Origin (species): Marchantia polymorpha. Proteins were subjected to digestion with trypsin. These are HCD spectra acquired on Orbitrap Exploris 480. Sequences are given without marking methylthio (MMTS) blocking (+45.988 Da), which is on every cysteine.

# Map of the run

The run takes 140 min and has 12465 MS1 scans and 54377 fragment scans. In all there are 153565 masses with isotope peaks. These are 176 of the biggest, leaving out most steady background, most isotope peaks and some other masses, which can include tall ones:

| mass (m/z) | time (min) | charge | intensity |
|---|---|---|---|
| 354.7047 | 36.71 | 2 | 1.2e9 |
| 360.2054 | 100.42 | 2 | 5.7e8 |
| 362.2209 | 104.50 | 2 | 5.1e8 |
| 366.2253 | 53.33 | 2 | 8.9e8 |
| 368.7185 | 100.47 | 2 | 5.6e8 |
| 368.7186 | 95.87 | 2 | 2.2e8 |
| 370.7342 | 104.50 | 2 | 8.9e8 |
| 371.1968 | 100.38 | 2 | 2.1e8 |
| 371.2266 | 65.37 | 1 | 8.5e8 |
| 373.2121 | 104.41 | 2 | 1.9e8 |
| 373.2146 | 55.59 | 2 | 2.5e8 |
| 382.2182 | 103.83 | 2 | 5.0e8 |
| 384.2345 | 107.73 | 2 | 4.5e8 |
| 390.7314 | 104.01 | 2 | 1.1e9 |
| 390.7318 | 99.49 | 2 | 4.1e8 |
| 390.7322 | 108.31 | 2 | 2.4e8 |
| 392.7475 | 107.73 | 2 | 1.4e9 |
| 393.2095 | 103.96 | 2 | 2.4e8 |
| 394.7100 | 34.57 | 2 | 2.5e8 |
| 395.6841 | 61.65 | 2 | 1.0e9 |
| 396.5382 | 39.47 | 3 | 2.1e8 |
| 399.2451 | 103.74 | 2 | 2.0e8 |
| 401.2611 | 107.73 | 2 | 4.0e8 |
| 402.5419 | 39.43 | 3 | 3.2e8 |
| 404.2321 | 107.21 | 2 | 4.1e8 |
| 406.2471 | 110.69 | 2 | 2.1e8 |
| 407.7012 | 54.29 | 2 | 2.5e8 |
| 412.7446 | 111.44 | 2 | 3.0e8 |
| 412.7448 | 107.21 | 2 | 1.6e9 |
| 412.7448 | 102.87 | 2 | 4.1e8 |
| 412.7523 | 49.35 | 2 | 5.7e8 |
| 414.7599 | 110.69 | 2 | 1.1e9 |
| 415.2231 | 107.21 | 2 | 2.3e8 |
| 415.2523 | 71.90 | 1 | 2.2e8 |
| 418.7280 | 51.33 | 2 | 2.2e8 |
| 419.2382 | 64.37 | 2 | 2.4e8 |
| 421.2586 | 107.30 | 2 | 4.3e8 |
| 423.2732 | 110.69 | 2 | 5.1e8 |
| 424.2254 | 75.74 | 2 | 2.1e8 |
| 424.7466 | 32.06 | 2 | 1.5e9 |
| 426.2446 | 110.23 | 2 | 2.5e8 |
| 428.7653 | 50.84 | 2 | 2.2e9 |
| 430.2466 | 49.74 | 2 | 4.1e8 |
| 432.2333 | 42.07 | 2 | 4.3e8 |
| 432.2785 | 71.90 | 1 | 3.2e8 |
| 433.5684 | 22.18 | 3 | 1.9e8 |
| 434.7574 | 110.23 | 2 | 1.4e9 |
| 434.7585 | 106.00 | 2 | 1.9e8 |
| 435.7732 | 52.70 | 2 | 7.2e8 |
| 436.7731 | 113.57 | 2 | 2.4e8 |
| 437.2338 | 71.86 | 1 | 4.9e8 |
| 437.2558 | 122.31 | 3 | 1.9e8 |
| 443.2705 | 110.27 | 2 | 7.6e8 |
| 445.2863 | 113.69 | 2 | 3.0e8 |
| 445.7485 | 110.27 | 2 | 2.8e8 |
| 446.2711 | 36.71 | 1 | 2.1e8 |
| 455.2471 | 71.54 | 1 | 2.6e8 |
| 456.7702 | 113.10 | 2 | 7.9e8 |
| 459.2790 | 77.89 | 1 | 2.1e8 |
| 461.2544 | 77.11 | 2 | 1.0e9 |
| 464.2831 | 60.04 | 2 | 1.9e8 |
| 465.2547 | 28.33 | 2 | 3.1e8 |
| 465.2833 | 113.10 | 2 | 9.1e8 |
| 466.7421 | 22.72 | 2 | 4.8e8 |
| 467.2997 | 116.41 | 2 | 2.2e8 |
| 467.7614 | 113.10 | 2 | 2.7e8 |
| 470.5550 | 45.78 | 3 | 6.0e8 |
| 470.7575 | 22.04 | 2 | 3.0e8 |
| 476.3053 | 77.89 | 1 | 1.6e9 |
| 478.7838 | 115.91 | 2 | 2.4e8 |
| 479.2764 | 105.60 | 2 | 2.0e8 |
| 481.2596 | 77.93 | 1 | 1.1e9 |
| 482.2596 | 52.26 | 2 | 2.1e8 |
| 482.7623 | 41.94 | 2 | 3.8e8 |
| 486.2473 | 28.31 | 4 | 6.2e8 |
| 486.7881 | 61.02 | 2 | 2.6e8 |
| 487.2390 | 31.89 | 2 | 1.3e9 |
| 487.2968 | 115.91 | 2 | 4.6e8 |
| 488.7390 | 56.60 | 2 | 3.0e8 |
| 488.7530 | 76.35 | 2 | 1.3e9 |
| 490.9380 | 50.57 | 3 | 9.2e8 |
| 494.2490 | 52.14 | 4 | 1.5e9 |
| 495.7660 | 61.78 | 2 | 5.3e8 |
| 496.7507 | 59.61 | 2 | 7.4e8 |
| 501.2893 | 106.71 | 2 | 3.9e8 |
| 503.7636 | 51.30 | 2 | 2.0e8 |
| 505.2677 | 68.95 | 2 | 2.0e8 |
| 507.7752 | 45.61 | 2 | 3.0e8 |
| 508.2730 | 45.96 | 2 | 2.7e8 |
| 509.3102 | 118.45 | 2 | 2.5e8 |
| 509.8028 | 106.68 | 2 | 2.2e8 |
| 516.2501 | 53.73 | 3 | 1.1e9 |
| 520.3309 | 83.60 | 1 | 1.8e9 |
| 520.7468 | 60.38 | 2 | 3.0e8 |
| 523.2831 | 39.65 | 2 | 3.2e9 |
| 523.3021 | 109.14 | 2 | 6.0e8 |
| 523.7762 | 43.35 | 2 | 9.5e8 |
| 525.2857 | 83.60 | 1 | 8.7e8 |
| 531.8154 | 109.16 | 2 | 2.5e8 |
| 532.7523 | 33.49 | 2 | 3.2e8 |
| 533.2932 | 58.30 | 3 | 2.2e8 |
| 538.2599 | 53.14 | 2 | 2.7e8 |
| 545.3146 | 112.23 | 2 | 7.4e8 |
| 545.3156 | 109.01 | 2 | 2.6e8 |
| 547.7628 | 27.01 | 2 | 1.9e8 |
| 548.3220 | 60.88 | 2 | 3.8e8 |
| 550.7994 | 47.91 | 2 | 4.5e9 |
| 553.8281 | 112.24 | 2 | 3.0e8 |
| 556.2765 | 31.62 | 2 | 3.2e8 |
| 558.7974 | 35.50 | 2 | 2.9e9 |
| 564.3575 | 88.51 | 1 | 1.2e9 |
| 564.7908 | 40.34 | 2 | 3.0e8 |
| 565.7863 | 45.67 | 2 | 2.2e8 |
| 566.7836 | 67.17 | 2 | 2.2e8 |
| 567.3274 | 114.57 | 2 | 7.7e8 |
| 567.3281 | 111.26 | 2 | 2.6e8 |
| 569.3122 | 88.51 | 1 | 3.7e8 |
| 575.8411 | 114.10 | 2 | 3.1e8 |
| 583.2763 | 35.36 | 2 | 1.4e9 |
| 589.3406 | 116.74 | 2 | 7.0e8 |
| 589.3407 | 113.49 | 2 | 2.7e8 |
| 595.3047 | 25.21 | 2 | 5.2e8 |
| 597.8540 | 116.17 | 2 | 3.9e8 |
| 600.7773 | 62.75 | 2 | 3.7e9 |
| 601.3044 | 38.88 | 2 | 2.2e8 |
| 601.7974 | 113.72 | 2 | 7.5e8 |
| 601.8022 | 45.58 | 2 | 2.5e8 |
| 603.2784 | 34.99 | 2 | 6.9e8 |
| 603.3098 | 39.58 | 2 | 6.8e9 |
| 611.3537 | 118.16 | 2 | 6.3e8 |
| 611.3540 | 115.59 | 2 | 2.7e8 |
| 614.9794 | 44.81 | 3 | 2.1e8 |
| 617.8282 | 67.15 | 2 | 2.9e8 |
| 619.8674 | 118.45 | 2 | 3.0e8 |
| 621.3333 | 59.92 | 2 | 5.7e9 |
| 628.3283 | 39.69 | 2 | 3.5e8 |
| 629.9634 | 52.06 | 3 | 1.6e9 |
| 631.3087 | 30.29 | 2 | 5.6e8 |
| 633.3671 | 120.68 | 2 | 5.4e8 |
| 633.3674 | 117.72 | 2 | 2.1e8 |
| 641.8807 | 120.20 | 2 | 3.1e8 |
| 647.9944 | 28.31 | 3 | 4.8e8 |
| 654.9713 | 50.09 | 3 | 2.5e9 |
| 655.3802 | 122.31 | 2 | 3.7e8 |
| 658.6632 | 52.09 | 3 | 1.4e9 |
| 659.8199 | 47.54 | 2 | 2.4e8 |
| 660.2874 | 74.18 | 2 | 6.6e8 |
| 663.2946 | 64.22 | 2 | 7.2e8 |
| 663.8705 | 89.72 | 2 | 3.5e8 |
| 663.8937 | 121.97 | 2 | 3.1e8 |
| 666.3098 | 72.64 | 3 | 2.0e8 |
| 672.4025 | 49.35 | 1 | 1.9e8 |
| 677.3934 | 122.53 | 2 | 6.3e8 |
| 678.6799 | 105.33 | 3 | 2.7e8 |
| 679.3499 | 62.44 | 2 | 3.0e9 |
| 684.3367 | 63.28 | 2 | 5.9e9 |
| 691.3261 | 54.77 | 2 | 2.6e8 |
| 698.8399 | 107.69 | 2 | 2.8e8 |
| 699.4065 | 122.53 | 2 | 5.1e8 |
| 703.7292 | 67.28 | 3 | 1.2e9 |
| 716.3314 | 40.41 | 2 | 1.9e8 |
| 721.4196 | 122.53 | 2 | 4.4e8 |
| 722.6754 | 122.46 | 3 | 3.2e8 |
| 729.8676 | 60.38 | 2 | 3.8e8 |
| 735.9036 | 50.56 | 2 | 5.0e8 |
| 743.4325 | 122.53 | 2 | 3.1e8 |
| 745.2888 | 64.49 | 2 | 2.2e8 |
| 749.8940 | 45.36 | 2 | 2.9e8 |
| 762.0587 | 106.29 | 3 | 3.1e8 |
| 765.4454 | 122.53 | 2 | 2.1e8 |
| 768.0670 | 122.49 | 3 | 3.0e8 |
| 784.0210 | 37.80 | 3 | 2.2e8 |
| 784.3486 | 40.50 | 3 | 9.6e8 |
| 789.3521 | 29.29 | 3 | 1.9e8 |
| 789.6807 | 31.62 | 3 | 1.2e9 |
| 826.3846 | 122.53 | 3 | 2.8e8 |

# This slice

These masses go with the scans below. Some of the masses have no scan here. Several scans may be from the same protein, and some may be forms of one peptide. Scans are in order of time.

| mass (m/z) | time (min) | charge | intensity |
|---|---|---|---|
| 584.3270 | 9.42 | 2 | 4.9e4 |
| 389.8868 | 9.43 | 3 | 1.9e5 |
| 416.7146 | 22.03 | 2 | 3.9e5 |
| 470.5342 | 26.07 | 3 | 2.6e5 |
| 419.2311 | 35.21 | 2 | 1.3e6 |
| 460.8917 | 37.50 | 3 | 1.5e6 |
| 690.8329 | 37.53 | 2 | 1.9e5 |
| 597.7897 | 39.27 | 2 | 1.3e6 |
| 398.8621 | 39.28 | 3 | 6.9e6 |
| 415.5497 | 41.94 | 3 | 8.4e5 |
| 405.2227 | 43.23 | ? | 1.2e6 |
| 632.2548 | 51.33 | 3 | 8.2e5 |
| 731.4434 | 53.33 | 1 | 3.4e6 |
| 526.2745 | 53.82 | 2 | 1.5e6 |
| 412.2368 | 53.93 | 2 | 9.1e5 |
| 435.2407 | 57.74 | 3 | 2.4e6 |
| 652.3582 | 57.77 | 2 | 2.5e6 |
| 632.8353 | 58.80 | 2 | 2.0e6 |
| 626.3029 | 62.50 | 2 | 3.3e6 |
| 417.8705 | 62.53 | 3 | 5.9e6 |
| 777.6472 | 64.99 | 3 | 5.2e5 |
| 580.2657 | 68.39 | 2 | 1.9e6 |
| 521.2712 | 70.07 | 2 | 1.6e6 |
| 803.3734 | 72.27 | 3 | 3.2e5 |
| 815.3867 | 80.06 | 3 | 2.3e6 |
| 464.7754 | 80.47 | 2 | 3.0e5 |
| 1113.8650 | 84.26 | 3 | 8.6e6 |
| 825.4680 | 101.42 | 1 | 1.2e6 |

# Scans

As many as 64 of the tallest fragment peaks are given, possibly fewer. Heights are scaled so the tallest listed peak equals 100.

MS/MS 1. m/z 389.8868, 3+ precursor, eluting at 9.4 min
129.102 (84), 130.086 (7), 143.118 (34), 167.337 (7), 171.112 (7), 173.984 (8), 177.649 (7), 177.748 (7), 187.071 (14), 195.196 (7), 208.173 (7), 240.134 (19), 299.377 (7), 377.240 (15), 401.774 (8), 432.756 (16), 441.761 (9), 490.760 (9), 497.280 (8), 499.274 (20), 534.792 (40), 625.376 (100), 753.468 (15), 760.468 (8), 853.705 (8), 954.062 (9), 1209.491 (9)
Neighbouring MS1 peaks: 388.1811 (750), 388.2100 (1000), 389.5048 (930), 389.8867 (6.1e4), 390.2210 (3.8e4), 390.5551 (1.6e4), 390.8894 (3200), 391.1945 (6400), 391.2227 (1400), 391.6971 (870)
Peak annotations:
625.376  y6
753.468  y7
377.240  y7²⁺
441.761  y8²⁺
499.274  y9²⁺
534.792  y10²⁺
171.112  b2
129.102  y1-H2O
130.086  y1-NH3
432.756  y8-H2O²⁺
490.760  y9-NH3²⁺
143.118  a2
187.071  int AD
ID: VADEKPRPAGK
Probability: 0.99
Other contenders: -
From: Uncoupling protein (AXG93_154s1840, A0A176VIK5)

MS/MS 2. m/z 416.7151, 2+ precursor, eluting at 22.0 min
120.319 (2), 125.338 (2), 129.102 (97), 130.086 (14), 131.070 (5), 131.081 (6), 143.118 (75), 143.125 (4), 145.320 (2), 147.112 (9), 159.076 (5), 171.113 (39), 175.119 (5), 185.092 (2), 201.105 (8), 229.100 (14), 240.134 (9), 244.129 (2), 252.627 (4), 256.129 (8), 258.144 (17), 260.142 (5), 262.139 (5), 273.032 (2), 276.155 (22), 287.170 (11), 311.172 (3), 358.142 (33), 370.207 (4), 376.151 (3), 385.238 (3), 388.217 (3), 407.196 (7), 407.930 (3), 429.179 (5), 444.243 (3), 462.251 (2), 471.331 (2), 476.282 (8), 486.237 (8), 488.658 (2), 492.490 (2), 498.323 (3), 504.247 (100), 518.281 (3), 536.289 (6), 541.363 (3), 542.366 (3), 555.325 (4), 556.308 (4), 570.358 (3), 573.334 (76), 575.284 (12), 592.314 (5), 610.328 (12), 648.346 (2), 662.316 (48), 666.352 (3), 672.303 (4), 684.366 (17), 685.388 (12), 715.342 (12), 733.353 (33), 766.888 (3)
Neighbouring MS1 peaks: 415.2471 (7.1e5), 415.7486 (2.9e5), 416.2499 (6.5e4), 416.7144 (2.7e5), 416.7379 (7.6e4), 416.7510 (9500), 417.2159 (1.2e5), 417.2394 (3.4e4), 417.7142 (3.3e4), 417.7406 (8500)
Peak annotations:
147.112  y1
276.155  y2
407.196  y3
504.247  y4
252.627  y4²⁺
575.284  y5
662.316  y6
733.353  y7
171.113  b2
258.144  b3
129.102  y1-H2O
130.086  y1-NH3
486.237  y4-H2O
715.342  y7-H2O
240.134  b3-H2O
311.172  b4-H2O
143.118  a2
131.081  int AS-CO
159.076  int AS
201.105  int PM-CO
229.100  int PM
256.129  int SAP
358.142  int PME
429.179  int APME
ID: VASAPMEK
Probability: 0.99
Other contenders: -
From: asparagine--tRNA ligase (AXG93_285s1040, A0A176VRX9)

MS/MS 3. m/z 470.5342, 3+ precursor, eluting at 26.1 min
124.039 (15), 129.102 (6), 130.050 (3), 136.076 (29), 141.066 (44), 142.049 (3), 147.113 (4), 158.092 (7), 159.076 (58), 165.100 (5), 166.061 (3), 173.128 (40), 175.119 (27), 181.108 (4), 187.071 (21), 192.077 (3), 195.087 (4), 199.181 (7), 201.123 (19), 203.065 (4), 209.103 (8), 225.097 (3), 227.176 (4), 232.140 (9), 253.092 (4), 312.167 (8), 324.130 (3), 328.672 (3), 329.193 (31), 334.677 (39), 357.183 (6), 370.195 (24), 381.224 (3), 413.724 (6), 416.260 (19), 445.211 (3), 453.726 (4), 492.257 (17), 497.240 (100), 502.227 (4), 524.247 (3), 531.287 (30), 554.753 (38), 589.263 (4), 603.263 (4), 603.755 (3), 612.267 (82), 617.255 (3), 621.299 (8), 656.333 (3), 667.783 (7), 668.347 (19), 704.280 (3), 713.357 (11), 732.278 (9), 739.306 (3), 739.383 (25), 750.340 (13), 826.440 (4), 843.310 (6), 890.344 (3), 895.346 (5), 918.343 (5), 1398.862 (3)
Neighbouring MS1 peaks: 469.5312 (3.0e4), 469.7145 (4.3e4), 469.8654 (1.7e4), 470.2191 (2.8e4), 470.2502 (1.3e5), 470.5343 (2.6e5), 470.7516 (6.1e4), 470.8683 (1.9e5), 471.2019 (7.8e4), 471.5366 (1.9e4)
Peak annotations:
175.119  y1
232.140  y2
329.193  y3
165.100  y3²⁺
492.257  y4
621.299  y5
750.340  y6
453.726  y7²⁺
497.240  y8²⁺
554.753  y9²⁺
612.267  y10²⁺
187.071  b2
918.343  b8
158.092  y1-NH3
312.167  y3-NH3
445.211  y7-NH3²⁺
603.263  y10-H2O²⁺
603.755  y10-NH3²⁺
667.783  y11-H2O²⁺
159.076  a2
890.344  a8
203.065  int DS
502.227  int SREE
136.076  immonium Y
ID: GEDDSREEYPGR
Probability: 0.99
Other contenders: -
From: GYF domain-containing protein (AXG93_1962s1710, A0A176WEG7)
Likely also present: SLAHDGLAR (2+, m/z 470.25): b2 201.123, y4 416.260, b5 524.247, y5 531.287, y6 668.347, y7 739.383

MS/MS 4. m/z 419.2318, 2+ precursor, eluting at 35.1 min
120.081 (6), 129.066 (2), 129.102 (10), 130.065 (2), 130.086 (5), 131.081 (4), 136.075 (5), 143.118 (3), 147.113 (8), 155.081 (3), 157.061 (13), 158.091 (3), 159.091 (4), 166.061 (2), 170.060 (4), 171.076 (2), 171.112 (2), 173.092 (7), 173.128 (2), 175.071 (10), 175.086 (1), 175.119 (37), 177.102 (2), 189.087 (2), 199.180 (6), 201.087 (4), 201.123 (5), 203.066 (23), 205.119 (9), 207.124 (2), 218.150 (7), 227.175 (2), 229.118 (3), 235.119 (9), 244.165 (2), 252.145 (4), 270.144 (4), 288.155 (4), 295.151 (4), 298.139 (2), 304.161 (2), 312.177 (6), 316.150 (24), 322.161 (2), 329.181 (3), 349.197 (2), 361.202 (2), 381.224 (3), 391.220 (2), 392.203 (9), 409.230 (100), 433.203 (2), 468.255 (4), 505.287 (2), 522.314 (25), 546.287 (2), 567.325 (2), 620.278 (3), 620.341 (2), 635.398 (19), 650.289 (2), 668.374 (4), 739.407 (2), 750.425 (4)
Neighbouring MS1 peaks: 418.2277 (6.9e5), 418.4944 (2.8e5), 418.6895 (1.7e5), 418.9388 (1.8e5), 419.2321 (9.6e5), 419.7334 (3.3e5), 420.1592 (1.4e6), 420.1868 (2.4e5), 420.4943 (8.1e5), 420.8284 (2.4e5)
Peak annotations:
175.119  y1
312.177  y2
409.230  y3
522.314  y4
635.398  y5
750.425  y6
203.066  b2
316.150  b3
158.091  y1-NH3
295.151  y2-NH3
391.220  y3-H2O
392.203  y3-NH3
505.287  y4-NH3
298.139  b3-H2O
175.071  a2
288.155  a3
199.180  int LL-CO
201.123  int DL-CO
207.124  int PH-CO
227.175  int LL
229.118  int DL
235.119  int PH
ID: SDLLPHR
Probability: 0.99
Other contenders: -
From: NAD-dependent epimerase/dehydratase domain-containing protein (AXG93_3822s1230, A0A176WJZ0)

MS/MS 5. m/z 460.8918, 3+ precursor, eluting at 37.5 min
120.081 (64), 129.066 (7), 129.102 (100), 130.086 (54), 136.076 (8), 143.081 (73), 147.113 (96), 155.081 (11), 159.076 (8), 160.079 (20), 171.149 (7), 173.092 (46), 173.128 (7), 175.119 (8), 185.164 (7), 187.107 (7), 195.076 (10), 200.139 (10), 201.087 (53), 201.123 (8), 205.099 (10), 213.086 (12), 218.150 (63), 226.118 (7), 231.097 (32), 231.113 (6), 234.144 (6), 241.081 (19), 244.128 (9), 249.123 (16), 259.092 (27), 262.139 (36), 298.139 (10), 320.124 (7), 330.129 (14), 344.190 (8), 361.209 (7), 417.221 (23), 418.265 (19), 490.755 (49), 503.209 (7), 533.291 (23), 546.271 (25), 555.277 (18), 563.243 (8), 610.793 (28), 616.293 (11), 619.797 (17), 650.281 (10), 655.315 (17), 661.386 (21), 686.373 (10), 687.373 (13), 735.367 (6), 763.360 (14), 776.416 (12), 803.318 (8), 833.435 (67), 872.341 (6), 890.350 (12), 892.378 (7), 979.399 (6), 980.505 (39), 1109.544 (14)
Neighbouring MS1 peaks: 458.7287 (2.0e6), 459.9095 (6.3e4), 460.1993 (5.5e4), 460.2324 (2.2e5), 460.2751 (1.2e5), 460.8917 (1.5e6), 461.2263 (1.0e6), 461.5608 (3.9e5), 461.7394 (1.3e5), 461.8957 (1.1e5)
Peak annotations:
147.113  y1
218.150  y2
418.265  y4
533.291  y5
661.386  y6
776.416  y7
833.435  y8
417.221  y8²⁺
980.505  y9
490.755  y9²⁺
1109.544  y10
555.277  y10²⁺
619.797  y11²⁺
655.315  y12²⁺
143.081  b2
129.102  y1-H2O
130.086  y1-NH3
200.139  y2-H2O
201.123  y2-NH3
546.271  y10-H2O²⁺
610.793  y11-H2O²⁺
244.128  a3
173.092  int AE-CO
201.087  int AE
231.097  int EE-CO
241.081  int EE-H2O
259.092  int EE
320.124  int FGD
330.129  int AEE
120.081  immonium F
ID: AAEEFGDKDSIAK
Probability: 0.99
Other contenders: -
From: Phospholipid-transporting ATPase (Mp_4g23410, A0AAF6BCY8)

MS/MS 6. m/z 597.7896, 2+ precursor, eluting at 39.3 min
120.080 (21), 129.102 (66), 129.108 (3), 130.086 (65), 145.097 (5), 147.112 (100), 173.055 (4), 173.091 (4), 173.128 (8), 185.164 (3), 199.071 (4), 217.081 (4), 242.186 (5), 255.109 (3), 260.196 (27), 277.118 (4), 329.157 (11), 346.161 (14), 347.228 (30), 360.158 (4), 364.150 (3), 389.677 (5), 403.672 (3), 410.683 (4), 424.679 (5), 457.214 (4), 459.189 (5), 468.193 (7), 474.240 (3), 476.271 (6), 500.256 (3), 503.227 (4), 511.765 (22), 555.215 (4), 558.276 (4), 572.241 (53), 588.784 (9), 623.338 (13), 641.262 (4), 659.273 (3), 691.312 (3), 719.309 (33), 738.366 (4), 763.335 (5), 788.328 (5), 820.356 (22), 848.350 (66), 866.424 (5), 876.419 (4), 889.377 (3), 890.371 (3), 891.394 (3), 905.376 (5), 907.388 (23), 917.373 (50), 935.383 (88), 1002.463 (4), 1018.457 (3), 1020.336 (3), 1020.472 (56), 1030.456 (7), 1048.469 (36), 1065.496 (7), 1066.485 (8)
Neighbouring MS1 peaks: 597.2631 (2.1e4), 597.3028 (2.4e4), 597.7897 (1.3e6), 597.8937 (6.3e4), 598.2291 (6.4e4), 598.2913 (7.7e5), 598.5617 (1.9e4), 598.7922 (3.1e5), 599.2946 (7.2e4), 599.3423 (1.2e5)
Peak annotations:
147.112  y1
260.196  y2
347.228  y3
476.271  y4
623.338  y5
738.366  y6
866.424  y7
511.765  y8²⁺
173.055  b2
329.157  b3
457.214  b4
572.241  b5
719.309  b6
360.158  b6²⁺
848.350  b7
424.679  b7²⁺
935.383  b8
468.193  b8²⁺
1048.469  b9
129.102  y1-H2O
130.086  y1-NH3
242.186  y2-H2O
555.215  b5-NH3
917.373  b8-H2O
459.189  b8-H2O²⁺
1030.456  b9-H2O
691.312  a6
820.356  a7
907.388  a8
1020.472  a9
588.784  precursor-H2O²⁺
199.071  int ES-H2O
217.081  int ES
277.118  int FE
364.150  int FES
120.080  immonium F
ID: GDRQDFESLK
Probability: 0.99
Other contenders: -
From: NAD-dependent epimerase/dehydratase domain-containing protein (AXG93_3822s1230, A0A176WJZ0)

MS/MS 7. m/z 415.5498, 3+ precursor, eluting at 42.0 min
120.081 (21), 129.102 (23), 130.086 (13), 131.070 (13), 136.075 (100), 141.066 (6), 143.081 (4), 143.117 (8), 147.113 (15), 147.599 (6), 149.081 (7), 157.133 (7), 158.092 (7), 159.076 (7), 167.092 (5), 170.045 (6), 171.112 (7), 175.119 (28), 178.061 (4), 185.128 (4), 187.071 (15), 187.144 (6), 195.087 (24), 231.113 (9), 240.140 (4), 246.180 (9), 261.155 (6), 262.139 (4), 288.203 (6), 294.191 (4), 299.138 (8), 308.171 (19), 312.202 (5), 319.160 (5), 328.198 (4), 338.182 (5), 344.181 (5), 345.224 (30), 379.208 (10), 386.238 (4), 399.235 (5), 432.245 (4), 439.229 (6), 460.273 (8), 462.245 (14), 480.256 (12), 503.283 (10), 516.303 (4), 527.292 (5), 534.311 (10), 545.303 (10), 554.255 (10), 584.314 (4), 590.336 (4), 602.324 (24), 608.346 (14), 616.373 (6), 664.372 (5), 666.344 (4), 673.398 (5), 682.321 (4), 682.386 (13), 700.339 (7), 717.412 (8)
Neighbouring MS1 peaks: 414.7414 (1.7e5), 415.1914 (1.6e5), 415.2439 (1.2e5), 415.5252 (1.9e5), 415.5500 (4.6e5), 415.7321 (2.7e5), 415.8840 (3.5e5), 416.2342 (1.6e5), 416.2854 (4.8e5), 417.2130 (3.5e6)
Peak annotations:
175.119  y1
288.203  y2
345.224  y3
545.303  y5
602.324  y6
195.087  b2
308.171  b3
379.208  b4
480.256  b5
700.339  b7
158.092  y1-NH3
328.198  y3-NH3
399.235  y4-NH3
527.292  y5-H2O
584.314  y6-H2O
462.245  b5-H2O
167.092  a2
143.117  int GL-CO
157.133  int LA-CO
159.076  int GE-CO
171.112  int GL
185.128  int LA
187.071  int GE
136.075  immonium Y
ID: GHLATYGEAGLR
Probability: 0.99
Other contenders: -
From: Phospholipid-transporting ATPase (Mp_4g23410, A0AAF6BCY8)

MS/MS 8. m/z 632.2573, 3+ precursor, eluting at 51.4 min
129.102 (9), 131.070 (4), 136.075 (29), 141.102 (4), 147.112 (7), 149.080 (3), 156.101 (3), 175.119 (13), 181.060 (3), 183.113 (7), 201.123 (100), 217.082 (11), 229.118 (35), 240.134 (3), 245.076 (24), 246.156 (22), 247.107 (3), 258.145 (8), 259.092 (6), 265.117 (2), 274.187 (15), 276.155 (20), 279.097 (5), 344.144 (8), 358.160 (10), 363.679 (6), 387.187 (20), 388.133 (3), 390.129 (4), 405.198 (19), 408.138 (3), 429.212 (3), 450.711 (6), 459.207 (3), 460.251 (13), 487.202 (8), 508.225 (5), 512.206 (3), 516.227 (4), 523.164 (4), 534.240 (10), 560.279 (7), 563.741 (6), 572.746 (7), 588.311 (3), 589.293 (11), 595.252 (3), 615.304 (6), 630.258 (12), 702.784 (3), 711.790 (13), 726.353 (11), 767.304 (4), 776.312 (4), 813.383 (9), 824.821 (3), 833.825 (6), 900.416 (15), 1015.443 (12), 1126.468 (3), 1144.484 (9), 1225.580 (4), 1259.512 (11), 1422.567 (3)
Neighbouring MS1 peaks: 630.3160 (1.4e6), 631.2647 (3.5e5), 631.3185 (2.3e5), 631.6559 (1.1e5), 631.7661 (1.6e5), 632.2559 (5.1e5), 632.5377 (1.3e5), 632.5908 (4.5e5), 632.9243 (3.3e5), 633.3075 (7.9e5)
Peak annotations:
175.119  y1
274.187  y2
460.251  y4
589.293  y5
726.353  y6
363.679  y6²⁺
813.383  y7
900.416  y8
450.711  y8²⁺
1015.443  y9
508.225  y9²⁺
1144.484  y10
572.746  y10²⁺
1259.512  y11
630.258  y11²⁺
1422.567  y12
711.790  y12²⁺
776.312  y13²⁺
833.825  y14²⁺
229.118  b2
344.144  b3
1126.468  y10-H2O
563.741  y10-H2O²⁺
702.784  y12-H2O²⁺
767.304  y13-H2O²⁺
824.821  y14-H2O²⁺
201.123  a2
217.082  int DE-CO
245.076  int DE
279.097  int YD
358.160  int LDE
390.129  int DEY-H2O
408.138  int DEY
523.164  int DEYD
136.075  immonium Y
ID: DLDEYDEDSSHEGEVR
Probability: 0.99
Other contenders: -
From: Phospholipid-transporting ATPase (Mp_4g23410, A0AAF6BCY8)

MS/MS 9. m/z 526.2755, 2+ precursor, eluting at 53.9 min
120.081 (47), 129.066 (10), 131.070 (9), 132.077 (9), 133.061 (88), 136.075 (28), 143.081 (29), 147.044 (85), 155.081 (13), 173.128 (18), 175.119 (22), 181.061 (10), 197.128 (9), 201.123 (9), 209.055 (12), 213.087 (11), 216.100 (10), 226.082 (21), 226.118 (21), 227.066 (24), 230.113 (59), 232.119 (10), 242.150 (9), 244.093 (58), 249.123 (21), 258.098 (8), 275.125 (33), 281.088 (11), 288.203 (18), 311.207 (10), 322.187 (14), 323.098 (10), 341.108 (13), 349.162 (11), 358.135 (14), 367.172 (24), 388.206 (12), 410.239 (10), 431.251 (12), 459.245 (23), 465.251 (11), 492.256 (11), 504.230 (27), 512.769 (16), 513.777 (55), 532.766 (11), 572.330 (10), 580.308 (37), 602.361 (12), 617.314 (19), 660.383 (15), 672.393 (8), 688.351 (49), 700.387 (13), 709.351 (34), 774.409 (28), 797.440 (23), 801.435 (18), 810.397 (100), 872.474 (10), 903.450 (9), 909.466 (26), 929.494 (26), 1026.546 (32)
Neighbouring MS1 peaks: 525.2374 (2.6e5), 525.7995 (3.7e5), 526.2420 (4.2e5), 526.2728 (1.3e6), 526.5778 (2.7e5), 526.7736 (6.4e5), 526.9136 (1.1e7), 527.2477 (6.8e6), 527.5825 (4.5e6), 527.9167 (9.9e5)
Peak annotations:
175.119  y1
288.203  y2
580.308  y4
709.351  y5
810.397  y6
909.466  y7
143.081  b2
242.150  b3
136.075  immonium Y
ID: AAVTEYELR
Probability: 0.99
Other contenders: -
From: Cyclic nucleotide-binding domain-containing protein (Mp_1g00840, A0AAF6AK29)

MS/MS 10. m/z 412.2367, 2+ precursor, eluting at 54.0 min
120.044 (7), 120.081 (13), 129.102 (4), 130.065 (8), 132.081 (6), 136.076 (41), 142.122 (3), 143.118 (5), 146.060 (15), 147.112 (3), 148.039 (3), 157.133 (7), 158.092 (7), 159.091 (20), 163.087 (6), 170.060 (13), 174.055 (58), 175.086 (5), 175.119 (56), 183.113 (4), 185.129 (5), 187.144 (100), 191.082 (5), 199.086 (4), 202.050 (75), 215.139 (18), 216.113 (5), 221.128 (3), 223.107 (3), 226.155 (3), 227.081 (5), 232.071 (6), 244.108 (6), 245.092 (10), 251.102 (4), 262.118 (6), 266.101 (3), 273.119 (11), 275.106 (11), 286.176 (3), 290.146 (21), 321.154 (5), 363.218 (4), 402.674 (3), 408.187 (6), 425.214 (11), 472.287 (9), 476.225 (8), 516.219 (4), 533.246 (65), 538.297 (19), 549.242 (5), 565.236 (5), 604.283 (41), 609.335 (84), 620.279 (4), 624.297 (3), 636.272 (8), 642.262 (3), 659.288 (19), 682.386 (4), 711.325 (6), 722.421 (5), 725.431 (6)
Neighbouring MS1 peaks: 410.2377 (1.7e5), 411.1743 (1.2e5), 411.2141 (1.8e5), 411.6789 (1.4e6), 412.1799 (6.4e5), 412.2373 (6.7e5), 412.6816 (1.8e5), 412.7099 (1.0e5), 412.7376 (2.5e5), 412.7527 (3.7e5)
Peak annotations:
175.119  y1
425.214  y3
538.297  y4
609.335  y5
722.421  y6
215.139  b2
286.176  b3
158.092  y1-NH3
321.154  y2-NH3
408.187  y3-NH3
187.144  a2
136.076  immonium Y
ID: TLALSYR
Probability: 0.80
Other contenders: other (0.20)
From: Phospholipid-transporting ATPase (Mp_4g23410, A0AAF6BCY8), if the peptide is right

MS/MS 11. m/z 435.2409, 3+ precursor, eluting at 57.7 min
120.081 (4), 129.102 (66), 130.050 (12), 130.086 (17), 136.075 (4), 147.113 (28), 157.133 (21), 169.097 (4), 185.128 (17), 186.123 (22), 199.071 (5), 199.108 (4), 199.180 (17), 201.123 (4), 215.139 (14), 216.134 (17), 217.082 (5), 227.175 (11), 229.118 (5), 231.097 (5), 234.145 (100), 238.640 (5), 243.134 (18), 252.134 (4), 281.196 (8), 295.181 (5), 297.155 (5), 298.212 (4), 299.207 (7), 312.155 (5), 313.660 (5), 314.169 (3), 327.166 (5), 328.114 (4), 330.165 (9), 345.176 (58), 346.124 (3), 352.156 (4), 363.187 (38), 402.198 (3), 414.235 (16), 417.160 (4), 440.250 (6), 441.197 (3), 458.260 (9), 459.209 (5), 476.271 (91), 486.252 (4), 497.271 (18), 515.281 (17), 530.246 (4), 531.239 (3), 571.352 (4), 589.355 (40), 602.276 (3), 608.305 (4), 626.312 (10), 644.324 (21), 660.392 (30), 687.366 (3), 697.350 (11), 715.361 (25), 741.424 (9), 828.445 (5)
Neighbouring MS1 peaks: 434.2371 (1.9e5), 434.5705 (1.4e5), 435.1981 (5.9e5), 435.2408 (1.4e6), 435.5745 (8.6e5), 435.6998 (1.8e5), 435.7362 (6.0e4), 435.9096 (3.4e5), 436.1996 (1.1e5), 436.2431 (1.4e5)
Peak annotations:
147.113  y1
234.145  y2
363.187  y3
476.271  y4
238.640  y4²⁺
589.355  y5
295.181  y5²⁺
660.392  y6
186.123  b2
299.207  b3
414.235  b4
515.281  b5
644.324  b6
715.361  b7
828.445  b8
129.102  y1-H2O
130.086  y1-NH3
216.134  y2-H2O
345.176  y3-H2O
458.260  y4-H2O
169.097  b2-NH3
281.196  b3-H2O
199.108  b4-NH3²⁺
497.271  b5-H2O
626.312  b6-H2O
313.660  b6-H2O²⁺
697.350  b7-H2O
687.366  a7
157.133  int AL-CO
185.128  int AL
199.071  int DT-H2O
199.180  int LL-CO
201.123  int LD-CO
215.139  int LE-CO
217.082  int DT
227.175  int LL
229.118  int LD
231.097  int TE
243.134  int LE
298.212  int ALL
312.155  int LDT-H2O
314.169  int EAL
328.114  int DTE-H2O
330.165  int LDT
346.124  int DTE
417.160  int DTEA
459.209  int LDTE
ID: GKLDTEALLESK
Probability: 0.99
Other contenders: -
From: NAD-dependent epimerase/dehydratase domain-containing protein (AXG93_3822s1230, A0A176WJZ0)

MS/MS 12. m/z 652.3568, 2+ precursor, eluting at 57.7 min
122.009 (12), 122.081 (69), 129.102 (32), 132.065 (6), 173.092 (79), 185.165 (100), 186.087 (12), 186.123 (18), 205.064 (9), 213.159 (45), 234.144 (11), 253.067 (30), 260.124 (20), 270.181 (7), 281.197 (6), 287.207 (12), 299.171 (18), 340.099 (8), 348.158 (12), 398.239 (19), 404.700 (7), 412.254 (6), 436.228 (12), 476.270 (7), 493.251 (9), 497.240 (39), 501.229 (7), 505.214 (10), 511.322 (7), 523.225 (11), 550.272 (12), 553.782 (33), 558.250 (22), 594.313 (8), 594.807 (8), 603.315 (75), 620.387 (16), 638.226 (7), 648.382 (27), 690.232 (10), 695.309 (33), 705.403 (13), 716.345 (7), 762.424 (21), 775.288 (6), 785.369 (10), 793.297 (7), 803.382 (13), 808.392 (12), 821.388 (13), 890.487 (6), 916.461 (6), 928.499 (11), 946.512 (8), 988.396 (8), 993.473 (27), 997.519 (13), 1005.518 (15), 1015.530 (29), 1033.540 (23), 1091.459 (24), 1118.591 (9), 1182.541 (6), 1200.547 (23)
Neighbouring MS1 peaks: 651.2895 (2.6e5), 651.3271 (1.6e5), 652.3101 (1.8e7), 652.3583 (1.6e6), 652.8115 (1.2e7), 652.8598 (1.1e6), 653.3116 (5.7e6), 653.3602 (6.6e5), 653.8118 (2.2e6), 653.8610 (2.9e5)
The same neutral mass as scan 11, in a different charge state and at about the same time. Shared peaks include scan 11's b2, y2 and y4.
Peak annotations:
234.144  y2
476.270  y4
890.487  y8
1118.591  y10
186.123  b2
129.102  y1-H2O
281.197  b3-H2O
ID: GKLDTEALLESK
Probability: 0.90
Other contenders: -
From: NAD-dependent epimerase/dehydratase domain-containing protein (AXG93_3822s1230, A0A176WJZ0)

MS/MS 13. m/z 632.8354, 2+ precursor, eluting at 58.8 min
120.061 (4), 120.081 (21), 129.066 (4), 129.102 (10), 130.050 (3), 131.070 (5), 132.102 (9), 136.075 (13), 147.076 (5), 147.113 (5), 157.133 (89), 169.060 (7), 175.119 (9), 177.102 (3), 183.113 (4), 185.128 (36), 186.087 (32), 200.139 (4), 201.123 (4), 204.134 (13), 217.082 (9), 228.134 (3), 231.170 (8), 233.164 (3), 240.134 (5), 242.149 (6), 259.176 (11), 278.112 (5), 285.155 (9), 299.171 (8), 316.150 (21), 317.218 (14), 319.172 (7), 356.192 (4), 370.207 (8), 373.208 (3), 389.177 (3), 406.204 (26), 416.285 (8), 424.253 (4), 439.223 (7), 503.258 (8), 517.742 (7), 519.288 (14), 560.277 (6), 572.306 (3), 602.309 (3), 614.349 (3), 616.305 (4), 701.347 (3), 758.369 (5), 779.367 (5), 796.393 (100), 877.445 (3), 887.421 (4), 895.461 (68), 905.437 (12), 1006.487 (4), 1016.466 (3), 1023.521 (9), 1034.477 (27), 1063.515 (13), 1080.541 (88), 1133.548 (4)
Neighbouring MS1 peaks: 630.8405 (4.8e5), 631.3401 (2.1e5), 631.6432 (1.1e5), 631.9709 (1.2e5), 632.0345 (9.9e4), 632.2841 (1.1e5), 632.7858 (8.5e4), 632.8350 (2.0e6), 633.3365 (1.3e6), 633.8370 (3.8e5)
Peak annotations:
175.119  y1
319.172  y3
406.204  y4
519.288  y5
796.393  y7
895.461  y8
1023.521  y9
1080.541  y10
185.128  b2
242.149  b3
370.207  b4
389.177  y4-NH3
616.305  y6-NH3
779.367  y7-NH3
877.445  y8-H2O
1006.487  y9-NH3
503.258  y9-H2O²⁺
1063.515  y10-NH3
157.133  a2
183.113  int IS-H2O
186.087  int GQ
200.139  int QV-CO
201.123  int IS
228.134  int QV
278.112  int YN
285.155  int GQV
299.171  int IGQ
136.075  immonium Y
ID: AIGQVYNISGSR
Probability: 0.99
Other contenders: -
From: NAD-dependent epimerase/dehydratase domain-containing protein (AXG93_3822s1230, A0A176WJZ0)

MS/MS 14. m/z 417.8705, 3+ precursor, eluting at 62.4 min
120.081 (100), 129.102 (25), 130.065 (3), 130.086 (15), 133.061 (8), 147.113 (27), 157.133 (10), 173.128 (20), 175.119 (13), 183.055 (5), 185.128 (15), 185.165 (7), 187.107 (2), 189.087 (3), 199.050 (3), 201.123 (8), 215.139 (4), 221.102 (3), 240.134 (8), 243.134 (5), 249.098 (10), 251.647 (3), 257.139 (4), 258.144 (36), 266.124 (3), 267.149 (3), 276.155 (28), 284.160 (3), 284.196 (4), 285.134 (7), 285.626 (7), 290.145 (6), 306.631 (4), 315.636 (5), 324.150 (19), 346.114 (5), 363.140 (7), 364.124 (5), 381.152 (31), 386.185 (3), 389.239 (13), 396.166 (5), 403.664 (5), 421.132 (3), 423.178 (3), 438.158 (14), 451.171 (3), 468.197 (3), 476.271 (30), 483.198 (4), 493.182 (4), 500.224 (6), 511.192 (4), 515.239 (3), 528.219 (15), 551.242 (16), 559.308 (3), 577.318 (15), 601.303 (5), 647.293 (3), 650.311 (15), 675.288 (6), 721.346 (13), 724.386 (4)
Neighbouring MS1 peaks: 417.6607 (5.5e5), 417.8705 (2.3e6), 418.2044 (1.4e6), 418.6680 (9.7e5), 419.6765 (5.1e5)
Peak annotations:
147.113  y1
276.155  y2
389.239  y3
476.271  y4
577.318  y5
724.386  y6
381.152  b3
528.219  b4
675.288  b5
129.102  y1-H2O
130.086  y1-NH3
258.144  y2-H2O
559.308  y5-H2O
363.140  b3-H2O
364.124  b3-NH3
511.192  b4-NH3
423.178  b7-H2O²⁺
500.224  a4
647.293  a5
173.128  int SI-CO
189.087  int TS
201.123  int SI
215.139  int IE-CO
243.134  int IE
257.139  int HF-CO
266.124  int QH
285.134  int HF
120.081  immonium F
ID: DQHFFTSIEK
Probability: 0.99
Other contenders: -
From: NAD-dependent epimerase/dehydratase domain-containing protein (AXG93_3822s1230, A0A176WJZ0)

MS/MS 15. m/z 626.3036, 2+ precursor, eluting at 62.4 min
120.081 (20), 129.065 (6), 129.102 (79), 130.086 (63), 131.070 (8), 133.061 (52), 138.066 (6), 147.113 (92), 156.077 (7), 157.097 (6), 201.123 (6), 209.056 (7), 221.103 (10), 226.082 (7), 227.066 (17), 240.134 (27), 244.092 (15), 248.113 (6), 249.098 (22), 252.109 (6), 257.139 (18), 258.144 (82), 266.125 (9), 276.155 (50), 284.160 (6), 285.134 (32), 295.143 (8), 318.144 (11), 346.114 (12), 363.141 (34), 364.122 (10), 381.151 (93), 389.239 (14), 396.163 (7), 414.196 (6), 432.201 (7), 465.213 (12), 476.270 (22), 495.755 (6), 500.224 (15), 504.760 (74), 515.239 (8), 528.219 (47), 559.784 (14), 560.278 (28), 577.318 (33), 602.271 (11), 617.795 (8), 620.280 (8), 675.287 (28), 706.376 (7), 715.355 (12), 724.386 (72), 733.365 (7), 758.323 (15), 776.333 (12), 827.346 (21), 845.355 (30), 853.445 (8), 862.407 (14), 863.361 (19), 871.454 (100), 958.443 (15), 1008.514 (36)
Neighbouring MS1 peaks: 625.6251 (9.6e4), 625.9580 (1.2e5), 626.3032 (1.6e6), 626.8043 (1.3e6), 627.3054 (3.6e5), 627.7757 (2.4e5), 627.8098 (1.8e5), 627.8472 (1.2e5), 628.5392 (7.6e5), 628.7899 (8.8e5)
The same neutral mass as scan 14, at another charge and at about the same time. Recurring here: that scan's b4, b5, y1, y2, y3, y4, y5 and y6.
Peak annotations:
147.113  y1
276.155  y2
389.239  y3
476.270  y4
577.318  y5
724.386  y6
871.454  y7
1008.514  y8
504.760  y8²⁺
244.092  b2
381.151  b3
528.219  b4
675.287  b5
776.333  b6
863.361  b7
129.102  y1-H2O
130.086  y1-NH3
258.144  y2-H2O
706.376  y6-H2O
853.445  y7-H2O
495.755  y8-H2O²⁺
559.784  y9-H2O²⁺
560.278  y9-NH3²⁺
226.082  b2-H2O
227.066  b2-NH3
363.141  b3-H2O
364.122  b3-NH3
758.323  b6-H2O
845.355  b7-H2O
958.443  b8-H2O
500.224  a4
617.795  precursor-NH3²⁺
201.123  int SI
257.139  int HF-CO
266.125  int QH
285.134  int HF
295.143  int FF
432.201  int HFF
120.081  immonium F
ID: DQHFFTSIEK
Probability: 0.99
Other contenders: -
From: NAD-dependent epimerase/dehydratase domain-containing protein (AXG93_3822s1230, A0A176WJZ0)

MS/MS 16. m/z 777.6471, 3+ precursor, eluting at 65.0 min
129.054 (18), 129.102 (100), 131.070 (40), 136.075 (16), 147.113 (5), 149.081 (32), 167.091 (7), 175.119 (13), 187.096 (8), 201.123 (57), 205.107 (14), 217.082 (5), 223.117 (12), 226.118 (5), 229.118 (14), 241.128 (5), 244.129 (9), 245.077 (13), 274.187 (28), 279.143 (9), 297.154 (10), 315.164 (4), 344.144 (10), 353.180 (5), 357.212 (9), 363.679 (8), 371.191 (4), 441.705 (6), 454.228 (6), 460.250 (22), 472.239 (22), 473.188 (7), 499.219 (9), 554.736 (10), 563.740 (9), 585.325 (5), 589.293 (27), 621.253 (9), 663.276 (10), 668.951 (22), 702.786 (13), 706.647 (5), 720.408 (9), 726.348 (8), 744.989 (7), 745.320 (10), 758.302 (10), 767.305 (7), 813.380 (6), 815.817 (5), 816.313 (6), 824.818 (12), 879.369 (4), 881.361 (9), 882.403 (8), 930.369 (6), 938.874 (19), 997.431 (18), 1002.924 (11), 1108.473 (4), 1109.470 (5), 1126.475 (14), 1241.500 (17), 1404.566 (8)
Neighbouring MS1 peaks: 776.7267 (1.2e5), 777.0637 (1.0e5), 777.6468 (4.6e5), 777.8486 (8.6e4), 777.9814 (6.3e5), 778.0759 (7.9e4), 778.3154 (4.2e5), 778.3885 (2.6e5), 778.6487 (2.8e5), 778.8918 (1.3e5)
Compared with scan 8, this peptide measures about 436.17 Da heavier. The peaks in common include that scan's b2, y1, y2, y4, y5, y6, y6²⁺ and y7.
Peak annotations:
175.119  y1
274.187  y2
460.250  y4
589.293  y5
726.348  y6
363.679  y6²⁺
813.380  y7
229.118  b2
357.212  b3
472.239  b4
585.325  b5
882.403  y8-H3PO4
441.705  y8-H3PO4²⁺
997.431  y9-H3PO4
499.219  y9-H3PO4²⁺
1126.475  y10-H3PO4
563.740  y10-H3PO4²⁺
1241.500  y11-H3PO4
621.253  y11-H3PO4²⁺
1404.566  y12-H3PO4
702.786  y12-H3PO4²⁺
767.305  y13-H3PO4²⁺
824.818  y14-H3PO4²⁺
881.361  y15-H3PO4²⁺
938.874  y16-H3PO4²⁺
1002.924  y17-H3PO4²⁺
454.228  b4-H2O
201.123  a2
744.989  precursor-H3PO4³⁺
217.082  int DE-CO
244.129  int KD
245.077  int DE
344.144  int DLD
473.188  int DLDE
136.075  immonium Y
745.320  precursor-H3PO4³⁺+i
ID: DIKDLDEYDEDS(ph)SHEGEVR
Probability: 0.95
Other contenders: -
From: Phospholipid-transporting ATPase (Mp_4g23410, A0AAF6BCY8)

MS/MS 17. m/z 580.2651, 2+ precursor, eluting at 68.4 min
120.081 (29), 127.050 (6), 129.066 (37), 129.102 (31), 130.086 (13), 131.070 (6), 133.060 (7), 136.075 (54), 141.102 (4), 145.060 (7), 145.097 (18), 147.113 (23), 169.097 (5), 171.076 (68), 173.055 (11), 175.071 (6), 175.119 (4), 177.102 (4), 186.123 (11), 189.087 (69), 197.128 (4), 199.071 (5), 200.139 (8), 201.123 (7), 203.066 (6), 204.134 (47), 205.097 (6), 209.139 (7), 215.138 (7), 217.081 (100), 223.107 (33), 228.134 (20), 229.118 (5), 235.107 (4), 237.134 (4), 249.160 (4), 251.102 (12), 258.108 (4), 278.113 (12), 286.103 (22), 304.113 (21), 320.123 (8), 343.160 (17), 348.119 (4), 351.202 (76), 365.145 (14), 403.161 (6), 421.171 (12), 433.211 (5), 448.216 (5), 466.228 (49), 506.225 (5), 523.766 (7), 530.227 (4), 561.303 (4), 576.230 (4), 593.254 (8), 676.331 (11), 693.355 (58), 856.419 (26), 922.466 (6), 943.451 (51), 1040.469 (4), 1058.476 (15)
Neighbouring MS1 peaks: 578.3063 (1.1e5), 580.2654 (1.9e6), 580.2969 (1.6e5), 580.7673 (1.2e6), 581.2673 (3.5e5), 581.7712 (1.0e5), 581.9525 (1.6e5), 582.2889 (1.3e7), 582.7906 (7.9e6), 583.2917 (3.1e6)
Peak annotations:
147.113  y1
204.134  y2
351.202  y3
466.228  y4
693.355  y6
856.419  y7
943.451  y8
1058.476  y9
217.081  b2
304.113  b3
129.102  y1-H2O
130.086  y1-NH3
186.123  y2-H2O
448.216  y4-H2O
561.303  y5-H2O
676.331  y6-NH3
1040.469  y9-H2O
199.071  b2-H2O
286.103  b3-H2O
189.087  a2
175.071  int DS-CO
177.102  int FG-CO
200.139  int NL-CO
201.123  int LD-CO
203.066  int DS
205.097  int FG
223.107  int SY-CO
228.134  int NL
229.118  int LD
251.102  int SY
278.113  int YN
320.123  int DFG
343.160  int NLD
365.145  int SYN
506.225  int YNLD
120.081  immonium F
136.075  immonium Y
ID: TDSYNLDFGK
Probability: 0.99
Other contenders: -
From: NAD-dependent epimerase/dehydratase domain-containing protein (AXG93_3822s1230, A0A176WJZ0)

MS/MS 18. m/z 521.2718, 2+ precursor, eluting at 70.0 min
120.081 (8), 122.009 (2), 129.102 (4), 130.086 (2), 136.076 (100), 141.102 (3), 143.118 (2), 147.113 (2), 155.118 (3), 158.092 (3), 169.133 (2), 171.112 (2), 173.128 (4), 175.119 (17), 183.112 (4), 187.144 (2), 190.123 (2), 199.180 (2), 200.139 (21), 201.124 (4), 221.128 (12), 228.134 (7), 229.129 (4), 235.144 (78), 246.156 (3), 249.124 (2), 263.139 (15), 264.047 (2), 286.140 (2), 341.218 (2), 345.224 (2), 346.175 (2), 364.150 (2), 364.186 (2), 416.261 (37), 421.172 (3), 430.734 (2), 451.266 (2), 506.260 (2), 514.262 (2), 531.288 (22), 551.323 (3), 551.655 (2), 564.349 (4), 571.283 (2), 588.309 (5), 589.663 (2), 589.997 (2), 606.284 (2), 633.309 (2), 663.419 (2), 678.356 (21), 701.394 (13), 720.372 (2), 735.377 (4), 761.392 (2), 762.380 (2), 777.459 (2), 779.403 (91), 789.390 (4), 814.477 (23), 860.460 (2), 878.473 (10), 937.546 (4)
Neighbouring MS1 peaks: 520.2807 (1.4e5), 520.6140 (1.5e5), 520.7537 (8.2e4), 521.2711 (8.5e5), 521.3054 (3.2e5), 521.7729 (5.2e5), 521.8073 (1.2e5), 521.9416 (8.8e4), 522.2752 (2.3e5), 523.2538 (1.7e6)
Peak annotations:
175.119  y1
246.156  y2
416.261  y4
531.288  y5
678.356  y6
779.403  y7
878.473  y8
263.139  b2
364.186  b3
158.092  y1-NH3
229.129  y2-NH3
514.262  y5-NH3
761.392  y7-H2O
762.380  y7-NH3
860.460  y8-H2O
430.734  y8-H2O²⁺
346.175  b3-H2O
235.144  a2
143.118  int GI-CO
171.112  int GI
173.128  int VT-CO
183.112  int VT-H2O
201.124  int VT
221.128  int TF-CO
249.124  int TF
286.140  int DGI
364.150  int TFD
421.172  int TFDG
120.081  immonium F
136.076  immonium Y
ID: YVTFDGIAR
Probability: 0.99
Other contenders: -
From: NAD-dependent epimerase/dehydratase domain-containing protein (AXG93_3822s1230, A0A176WJZ0)
Likely also present: NILLNEGIR (2+, m/z 521.30): b2 228.134, b3 341.218, y3 345.224, y5 588.309, y6 701.394, y7 814.477

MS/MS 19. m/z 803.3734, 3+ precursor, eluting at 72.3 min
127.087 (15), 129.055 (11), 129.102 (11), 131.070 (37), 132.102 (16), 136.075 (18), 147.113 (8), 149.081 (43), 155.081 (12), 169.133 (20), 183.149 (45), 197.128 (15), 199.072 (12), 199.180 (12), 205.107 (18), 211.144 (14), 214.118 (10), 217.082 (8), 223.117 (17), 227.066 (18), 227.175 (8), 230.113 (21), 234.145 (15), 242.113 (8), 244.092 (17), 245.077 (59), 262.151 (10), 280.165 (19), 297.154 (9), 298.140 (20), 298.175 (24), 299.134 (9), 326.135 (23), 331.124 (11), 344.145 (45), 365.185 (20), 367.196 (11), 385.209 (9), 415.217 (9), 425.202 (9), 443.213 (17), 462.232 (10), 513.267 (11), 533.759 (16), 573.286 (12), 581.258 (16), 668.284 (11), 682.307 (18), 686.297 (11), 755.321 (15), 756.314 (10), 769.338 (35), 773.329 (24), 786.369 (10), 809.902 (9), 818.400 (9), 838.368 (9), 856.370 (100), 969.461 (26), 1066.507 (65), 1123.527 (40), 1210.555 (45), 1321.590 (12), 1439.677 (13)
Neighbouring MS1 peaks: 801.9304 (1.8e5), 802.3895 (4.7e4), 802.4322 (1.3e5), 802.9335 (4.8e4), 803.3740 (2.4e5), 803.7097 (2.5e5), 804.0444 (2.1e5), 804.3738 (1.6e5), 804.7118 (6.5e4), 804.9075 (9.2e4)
Peak annotations:
147.113  y1
234.145  y2
365.185  y3
581.258  y5
682.307  y6
769.338  y7
856.370  y8
1066.507  y10
533.759  y10²⁺
1123.527  y11
1210.555  y12
818.400  y16²⁺
245.077  b2
344.145  b3
443.213  b4
686.297  b6
773.329  b7
129.102  y1-H2O
838.368  y8-H2O
1321.590  y13-NH3
227.066  b2-H2O
326.135  b3-H2O
425.202  b4-H2O
668.284  b6-H2O
755.321  b7-H2O
217.082  a2
415.217  a4
127.087  int GP-CO
155.081  int GP
169.133  int PV-CO
183.149  int PI-CO
197.128  int PV
211.144  int PI
214.118  int VN
230.113  int TQ
242.113  int SGP
244.092  int NE
280.165  int PVT-H2O
298.175  int PVT
331.124  int NES
385.209  int SPVT
513.267  int PVTQS
ID: EDVVNESPVTQSGPISSTTDMSK
Probability: 0.99
Other contenders: -
From: Cyclic nucleotide-binding domain-containing protein (Mp_1g00840, A0AAF6AK29)

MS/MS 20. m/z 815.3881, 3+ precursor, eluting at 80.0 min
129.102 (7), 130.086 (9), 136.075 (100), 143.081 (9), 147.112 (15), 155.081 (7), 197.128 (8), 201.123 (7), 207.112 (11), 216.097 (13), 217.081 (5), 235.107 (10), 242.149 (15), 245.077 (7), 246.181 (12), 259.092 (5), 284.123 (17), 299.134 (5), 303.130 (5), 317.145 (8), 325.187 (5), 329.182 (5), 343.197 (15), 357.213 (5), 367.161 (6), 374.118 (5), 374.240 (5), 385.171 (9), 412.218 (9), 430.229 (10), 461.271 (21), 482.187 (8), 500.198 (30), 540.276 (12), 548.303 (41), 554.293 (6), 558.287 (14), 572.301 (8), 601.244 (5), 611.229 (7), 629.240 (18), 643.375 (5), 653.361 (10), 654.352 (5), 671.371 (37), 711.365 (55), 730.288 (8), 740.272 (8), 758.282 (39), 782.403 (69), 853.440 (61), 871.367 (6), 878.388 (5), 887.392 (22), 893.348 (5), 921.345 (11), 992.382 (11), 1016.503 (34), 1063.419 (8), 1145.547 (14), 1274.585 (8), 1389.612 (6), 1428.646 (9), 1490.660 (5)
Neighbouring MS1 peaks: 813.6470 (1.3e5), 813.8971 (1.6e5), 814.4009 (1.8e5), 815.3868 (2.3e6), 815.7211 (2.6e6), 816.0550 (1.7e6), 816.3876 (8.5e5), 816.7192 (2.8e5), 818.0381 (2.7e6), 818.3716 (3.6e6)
Peak annotations:
147.112  y1
246.181  y2
374.240  y3
461.271  y4
548.303  y5
711.365  y6
782.403  y7
853.440  y8
1016.503  y9
1145.547  y10
1274.585  y11
1389.612  y12
1490.660  y13
887.392  y16²⁺
143.081  b2
242.149  b3
343.197  b4
430.229  b5
558.287  b6
671.371  b7
1428.646  b14
129.102  y1-H2O
130.086  y1-NH3
357.213  y3-NH3
878.388  y16-H2O²⁺
325.187  b4-H2O
412.218  b5-H2O
540.276  b6-H2O
653.361  b7-H2O
643.375  a7
155.081  int PG
201.123  int VT
207.112  int YA-CO
216.097  int SQ
217.081  int TD
235.107  int YA
245.077  int DE
259.092  int EE
284.123  int PGE
299.134  int TSQ-H2O
303.130  int SSQ
317.145  int TSQ
329.182  int SQL
374.118  int DEE
385.171  int PGET
500.198  int PGETD
629.240  int PGETDE
136.075  immonium Y
ID: AAVTSQLPGETDEEYAAYSSQVK
Probability: 0.99
Other contenders: -
From: NAD-dependent epimerase/dehydratase domain-containing protein (AXG93_3822s1230, A0A176WJZ0)

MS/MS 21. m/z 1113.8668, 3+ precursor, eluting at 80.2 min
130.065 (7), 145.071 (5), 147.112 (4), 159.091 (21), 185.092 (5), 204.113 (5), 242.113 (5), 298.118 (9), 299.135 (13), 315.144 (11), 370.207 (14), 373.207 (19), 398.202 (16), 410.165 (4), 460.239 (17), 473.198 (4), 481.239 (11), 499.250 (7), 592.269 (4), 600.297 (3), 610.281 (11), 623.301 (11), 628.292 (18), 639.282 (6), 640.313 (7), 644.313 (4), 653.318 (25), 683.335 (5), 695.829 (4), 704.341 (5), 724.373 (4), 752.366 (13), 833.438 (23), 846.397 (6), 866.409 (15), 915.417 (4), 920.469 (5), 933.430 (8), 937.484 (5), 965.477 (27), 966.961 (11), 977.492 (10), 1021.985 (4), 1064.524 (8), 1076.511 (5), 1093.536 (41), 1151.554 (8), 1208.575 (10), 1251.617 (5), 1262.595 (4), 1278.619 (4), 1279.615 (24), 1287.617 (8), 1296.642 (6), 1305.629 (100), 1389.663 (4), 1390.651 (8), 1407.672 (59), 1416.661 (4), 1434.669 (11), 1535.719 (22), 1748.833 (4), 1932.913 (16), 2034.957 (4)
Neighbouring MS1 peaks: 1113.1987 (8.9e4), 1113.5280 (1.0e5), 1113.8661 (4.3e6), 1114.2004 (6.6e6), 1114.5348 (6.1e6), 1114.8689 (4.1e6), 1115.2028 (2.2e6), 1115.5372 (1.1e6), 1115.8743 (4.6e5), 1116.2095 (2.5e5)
Peak annotations: no ion series assigned
ID: not identified

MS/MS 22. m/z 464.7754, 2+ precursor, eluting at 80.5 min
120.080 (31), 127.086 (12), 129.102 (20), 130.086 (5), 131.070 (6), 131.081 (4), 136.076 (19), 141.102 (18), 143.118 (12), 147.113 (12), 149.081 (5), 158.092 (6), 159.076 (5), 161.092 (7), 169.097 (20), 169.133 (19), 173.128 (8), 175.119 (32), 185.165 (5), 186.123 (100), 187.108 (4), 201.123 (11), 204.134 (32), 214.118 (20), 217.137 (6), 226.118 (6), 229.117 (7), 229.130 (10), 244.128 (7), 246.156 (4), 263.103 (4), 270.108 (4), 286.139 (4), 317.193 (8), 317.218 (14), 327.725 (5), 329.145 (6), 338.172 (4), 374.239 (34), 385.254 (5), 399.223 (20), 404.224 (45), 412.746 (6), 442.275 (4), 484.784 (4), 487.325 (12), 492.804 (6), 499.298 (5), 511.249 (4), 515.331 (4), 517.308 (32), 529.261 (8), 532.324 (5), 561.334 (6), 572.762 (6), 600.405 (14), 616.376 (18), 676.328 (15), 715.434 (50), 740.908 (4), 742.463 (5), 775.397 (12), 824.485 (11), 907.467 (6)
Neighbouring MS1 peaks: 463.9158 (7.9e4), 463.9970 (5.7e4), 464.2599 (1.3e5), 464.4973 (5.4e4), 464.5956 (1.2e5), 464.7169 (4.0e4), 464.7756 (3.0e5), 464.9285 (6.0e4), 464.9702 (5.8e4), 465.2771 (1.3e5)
Peak annotations:
147.113  y1
204.134  y2
317.218  y3
374.239  y4
487.325  y5
600.405  y6
715.434  y7
214.118  b2
329.145  b3
129.102  y1-H2O
130.086  y1-NH3
187.108  y2-NH3
186.123  a2
399.223  int DLLG
ID: NVDLLGLGK
Probability: 0.99
Other contenders: -
From: Lipoxygenase (LOX3, E5RS00)

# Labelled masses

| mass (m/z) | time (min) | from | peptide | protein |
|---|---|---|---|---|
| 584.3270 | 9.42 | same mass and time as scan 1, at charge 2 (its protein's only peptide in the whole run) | VADEKPRPAGK | Uncoupling protein (A0A176VIK5) (rests on one peptide) |
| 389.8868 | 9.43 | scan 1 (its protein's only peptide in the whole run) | VADEKPRPAGK | Uncoupling protein (A0A176VIK5) (rests on one peptide) |
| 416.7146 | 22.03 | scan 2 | VASAPMEK | asparagine--tRNA ligase (A0A176VRX9) |
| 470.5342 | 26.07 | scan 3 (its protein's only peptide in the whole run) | GEDDSREEYPGR | GYF domain-containing protein (A0A176WEG7) (rests on one peptide) |
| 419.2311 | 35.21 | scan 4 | SDLLPHR | NAD-dependent epimerase/dehydratase domain-containing protein (A0A176WJZ0) |
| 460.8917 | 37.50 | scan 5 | AAEEFGDKDSIAK | Phospholipid-transporting ATPase (A0AAF6BCY8) |
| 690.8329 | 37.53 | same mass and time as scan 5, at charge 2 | AAEEFGDKDSIAK | Phospholipid-transporting ATPase (A0AAF6BCY8) |
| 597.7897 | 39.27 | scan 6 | GDRQDFESLK | NAD-dependent epimerase/dehydratase domain-containing protein (A0A176WJZ0) |
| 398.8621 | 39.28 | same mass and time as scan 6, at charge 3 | GDRQDFESLK | NAD-dependent epimerase/dehydratase domain-containing protein (A0A176WJZ0) |
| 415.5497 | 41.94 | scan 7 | GHLATYGEAGLR | Phospholipid-transporting ATPase (A0AAF6BCY8) |
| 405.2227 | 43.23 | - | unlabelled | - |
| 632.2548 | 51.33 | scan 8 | DLDEYDEDSSHEGEVR | Phospholipid-transporting ATPase (A0AAF6BCY8) |
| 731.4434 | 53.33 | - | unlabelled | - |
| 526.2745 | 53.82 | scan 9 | AAVTEYELR | Cyclic nucleotide-binding domain-containing protein (A0AAF6AK29) |
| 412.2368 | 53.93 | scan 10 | TLALSYR (uncertain) | Phospholipid-transporting ATPase (A0AAF6BCY8), if the peptide is right |
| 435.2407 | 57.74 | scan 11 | GKLDTEALLESK | NAD-dependent epimerase/dehydratase domain-containing protein (A0A176WJZ0) |
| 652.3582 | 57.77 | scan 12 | GKLDTEALLESK | NAD-dependent epimerase/dehydratase domain-containing protein (A0A176WJZ0) |
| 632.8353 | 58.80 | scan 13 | AIGQVYNISGSR | NAD-dependent epimerase/dehydratase domain-containing protein (A0A176WJZ0) |
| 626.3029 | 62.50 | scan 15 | DQHFFTSIEK | NAD-dependent epimerase/dehydratase domain-containing protein (A0A176WJZ0) |
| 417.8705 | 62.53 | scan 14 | DQHFFTSIEK | NAD-dependent epimerase/dehydratase domain-containing protein (A0A176WJZ0) |
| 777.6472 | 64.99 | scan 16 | DIKDLDEYDEDS(ph)SHEGEVR | Phospholipid-transporting ATPase (A0AAF6BCY8) |
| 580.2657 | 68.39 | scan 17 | TDSYNLDFGK | NAD-dependent epimerase/dehydratase domain-containing protein (A0A176WJZ0) |
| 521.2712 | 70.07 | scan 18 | YVTFDGIAR | NAD-dependent epimerase/dehydratase domain-containing protein (A0A176WJZ0) |
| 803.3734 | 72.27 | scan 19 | EDVVNESPVTQSGPISSTTDMSK | Cyclic nucleotide-binding domain-containing protein (A0AAF6AK29) |
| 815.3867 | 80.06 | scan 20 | AAVTSQLPGETDEEYAAYSSQVK | NAD-dependent epimerase/dehydratase domain-containing protein (A0A176WJZ0) |
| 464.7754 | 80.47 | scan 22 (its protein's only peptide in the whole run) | NVDLLGLGK | LOX3 (rests on one peptide) |
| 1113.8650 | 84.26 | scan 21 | unlabelled | - |
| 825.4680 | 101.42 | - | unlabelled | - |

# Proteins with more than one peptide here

- Scans 4, 6, 11, 12, 13, 14, 15, 17, 18 and 20: 8 peptides of NAD-dependent epimerase/dehydratase domain-containing protein (AXG93_3822s1230, A0A176WJZ0). These scans cover residues 126-148, 152-161, 208-214, 227-238, 304-324, 357-366 and 384-393 of its 420 residues.
- Scans 5, 7, 8 and 16: 4 peptides of Phospholipid-transporting ATPase (Mp_4g23410, A0AAF6BCY8). These scans cover residues 470-488, 648-659 and 775-787 of its 1231 residues. Scan 10 may belong here too.
- Scans 9 and 19: 2 peptides of Cyclic nucleotide-binding domain-containing protein (Mp_1g00840, A0AAF6AK29). These scans cover residues 81-89 and 317-339 of its 1106 residues.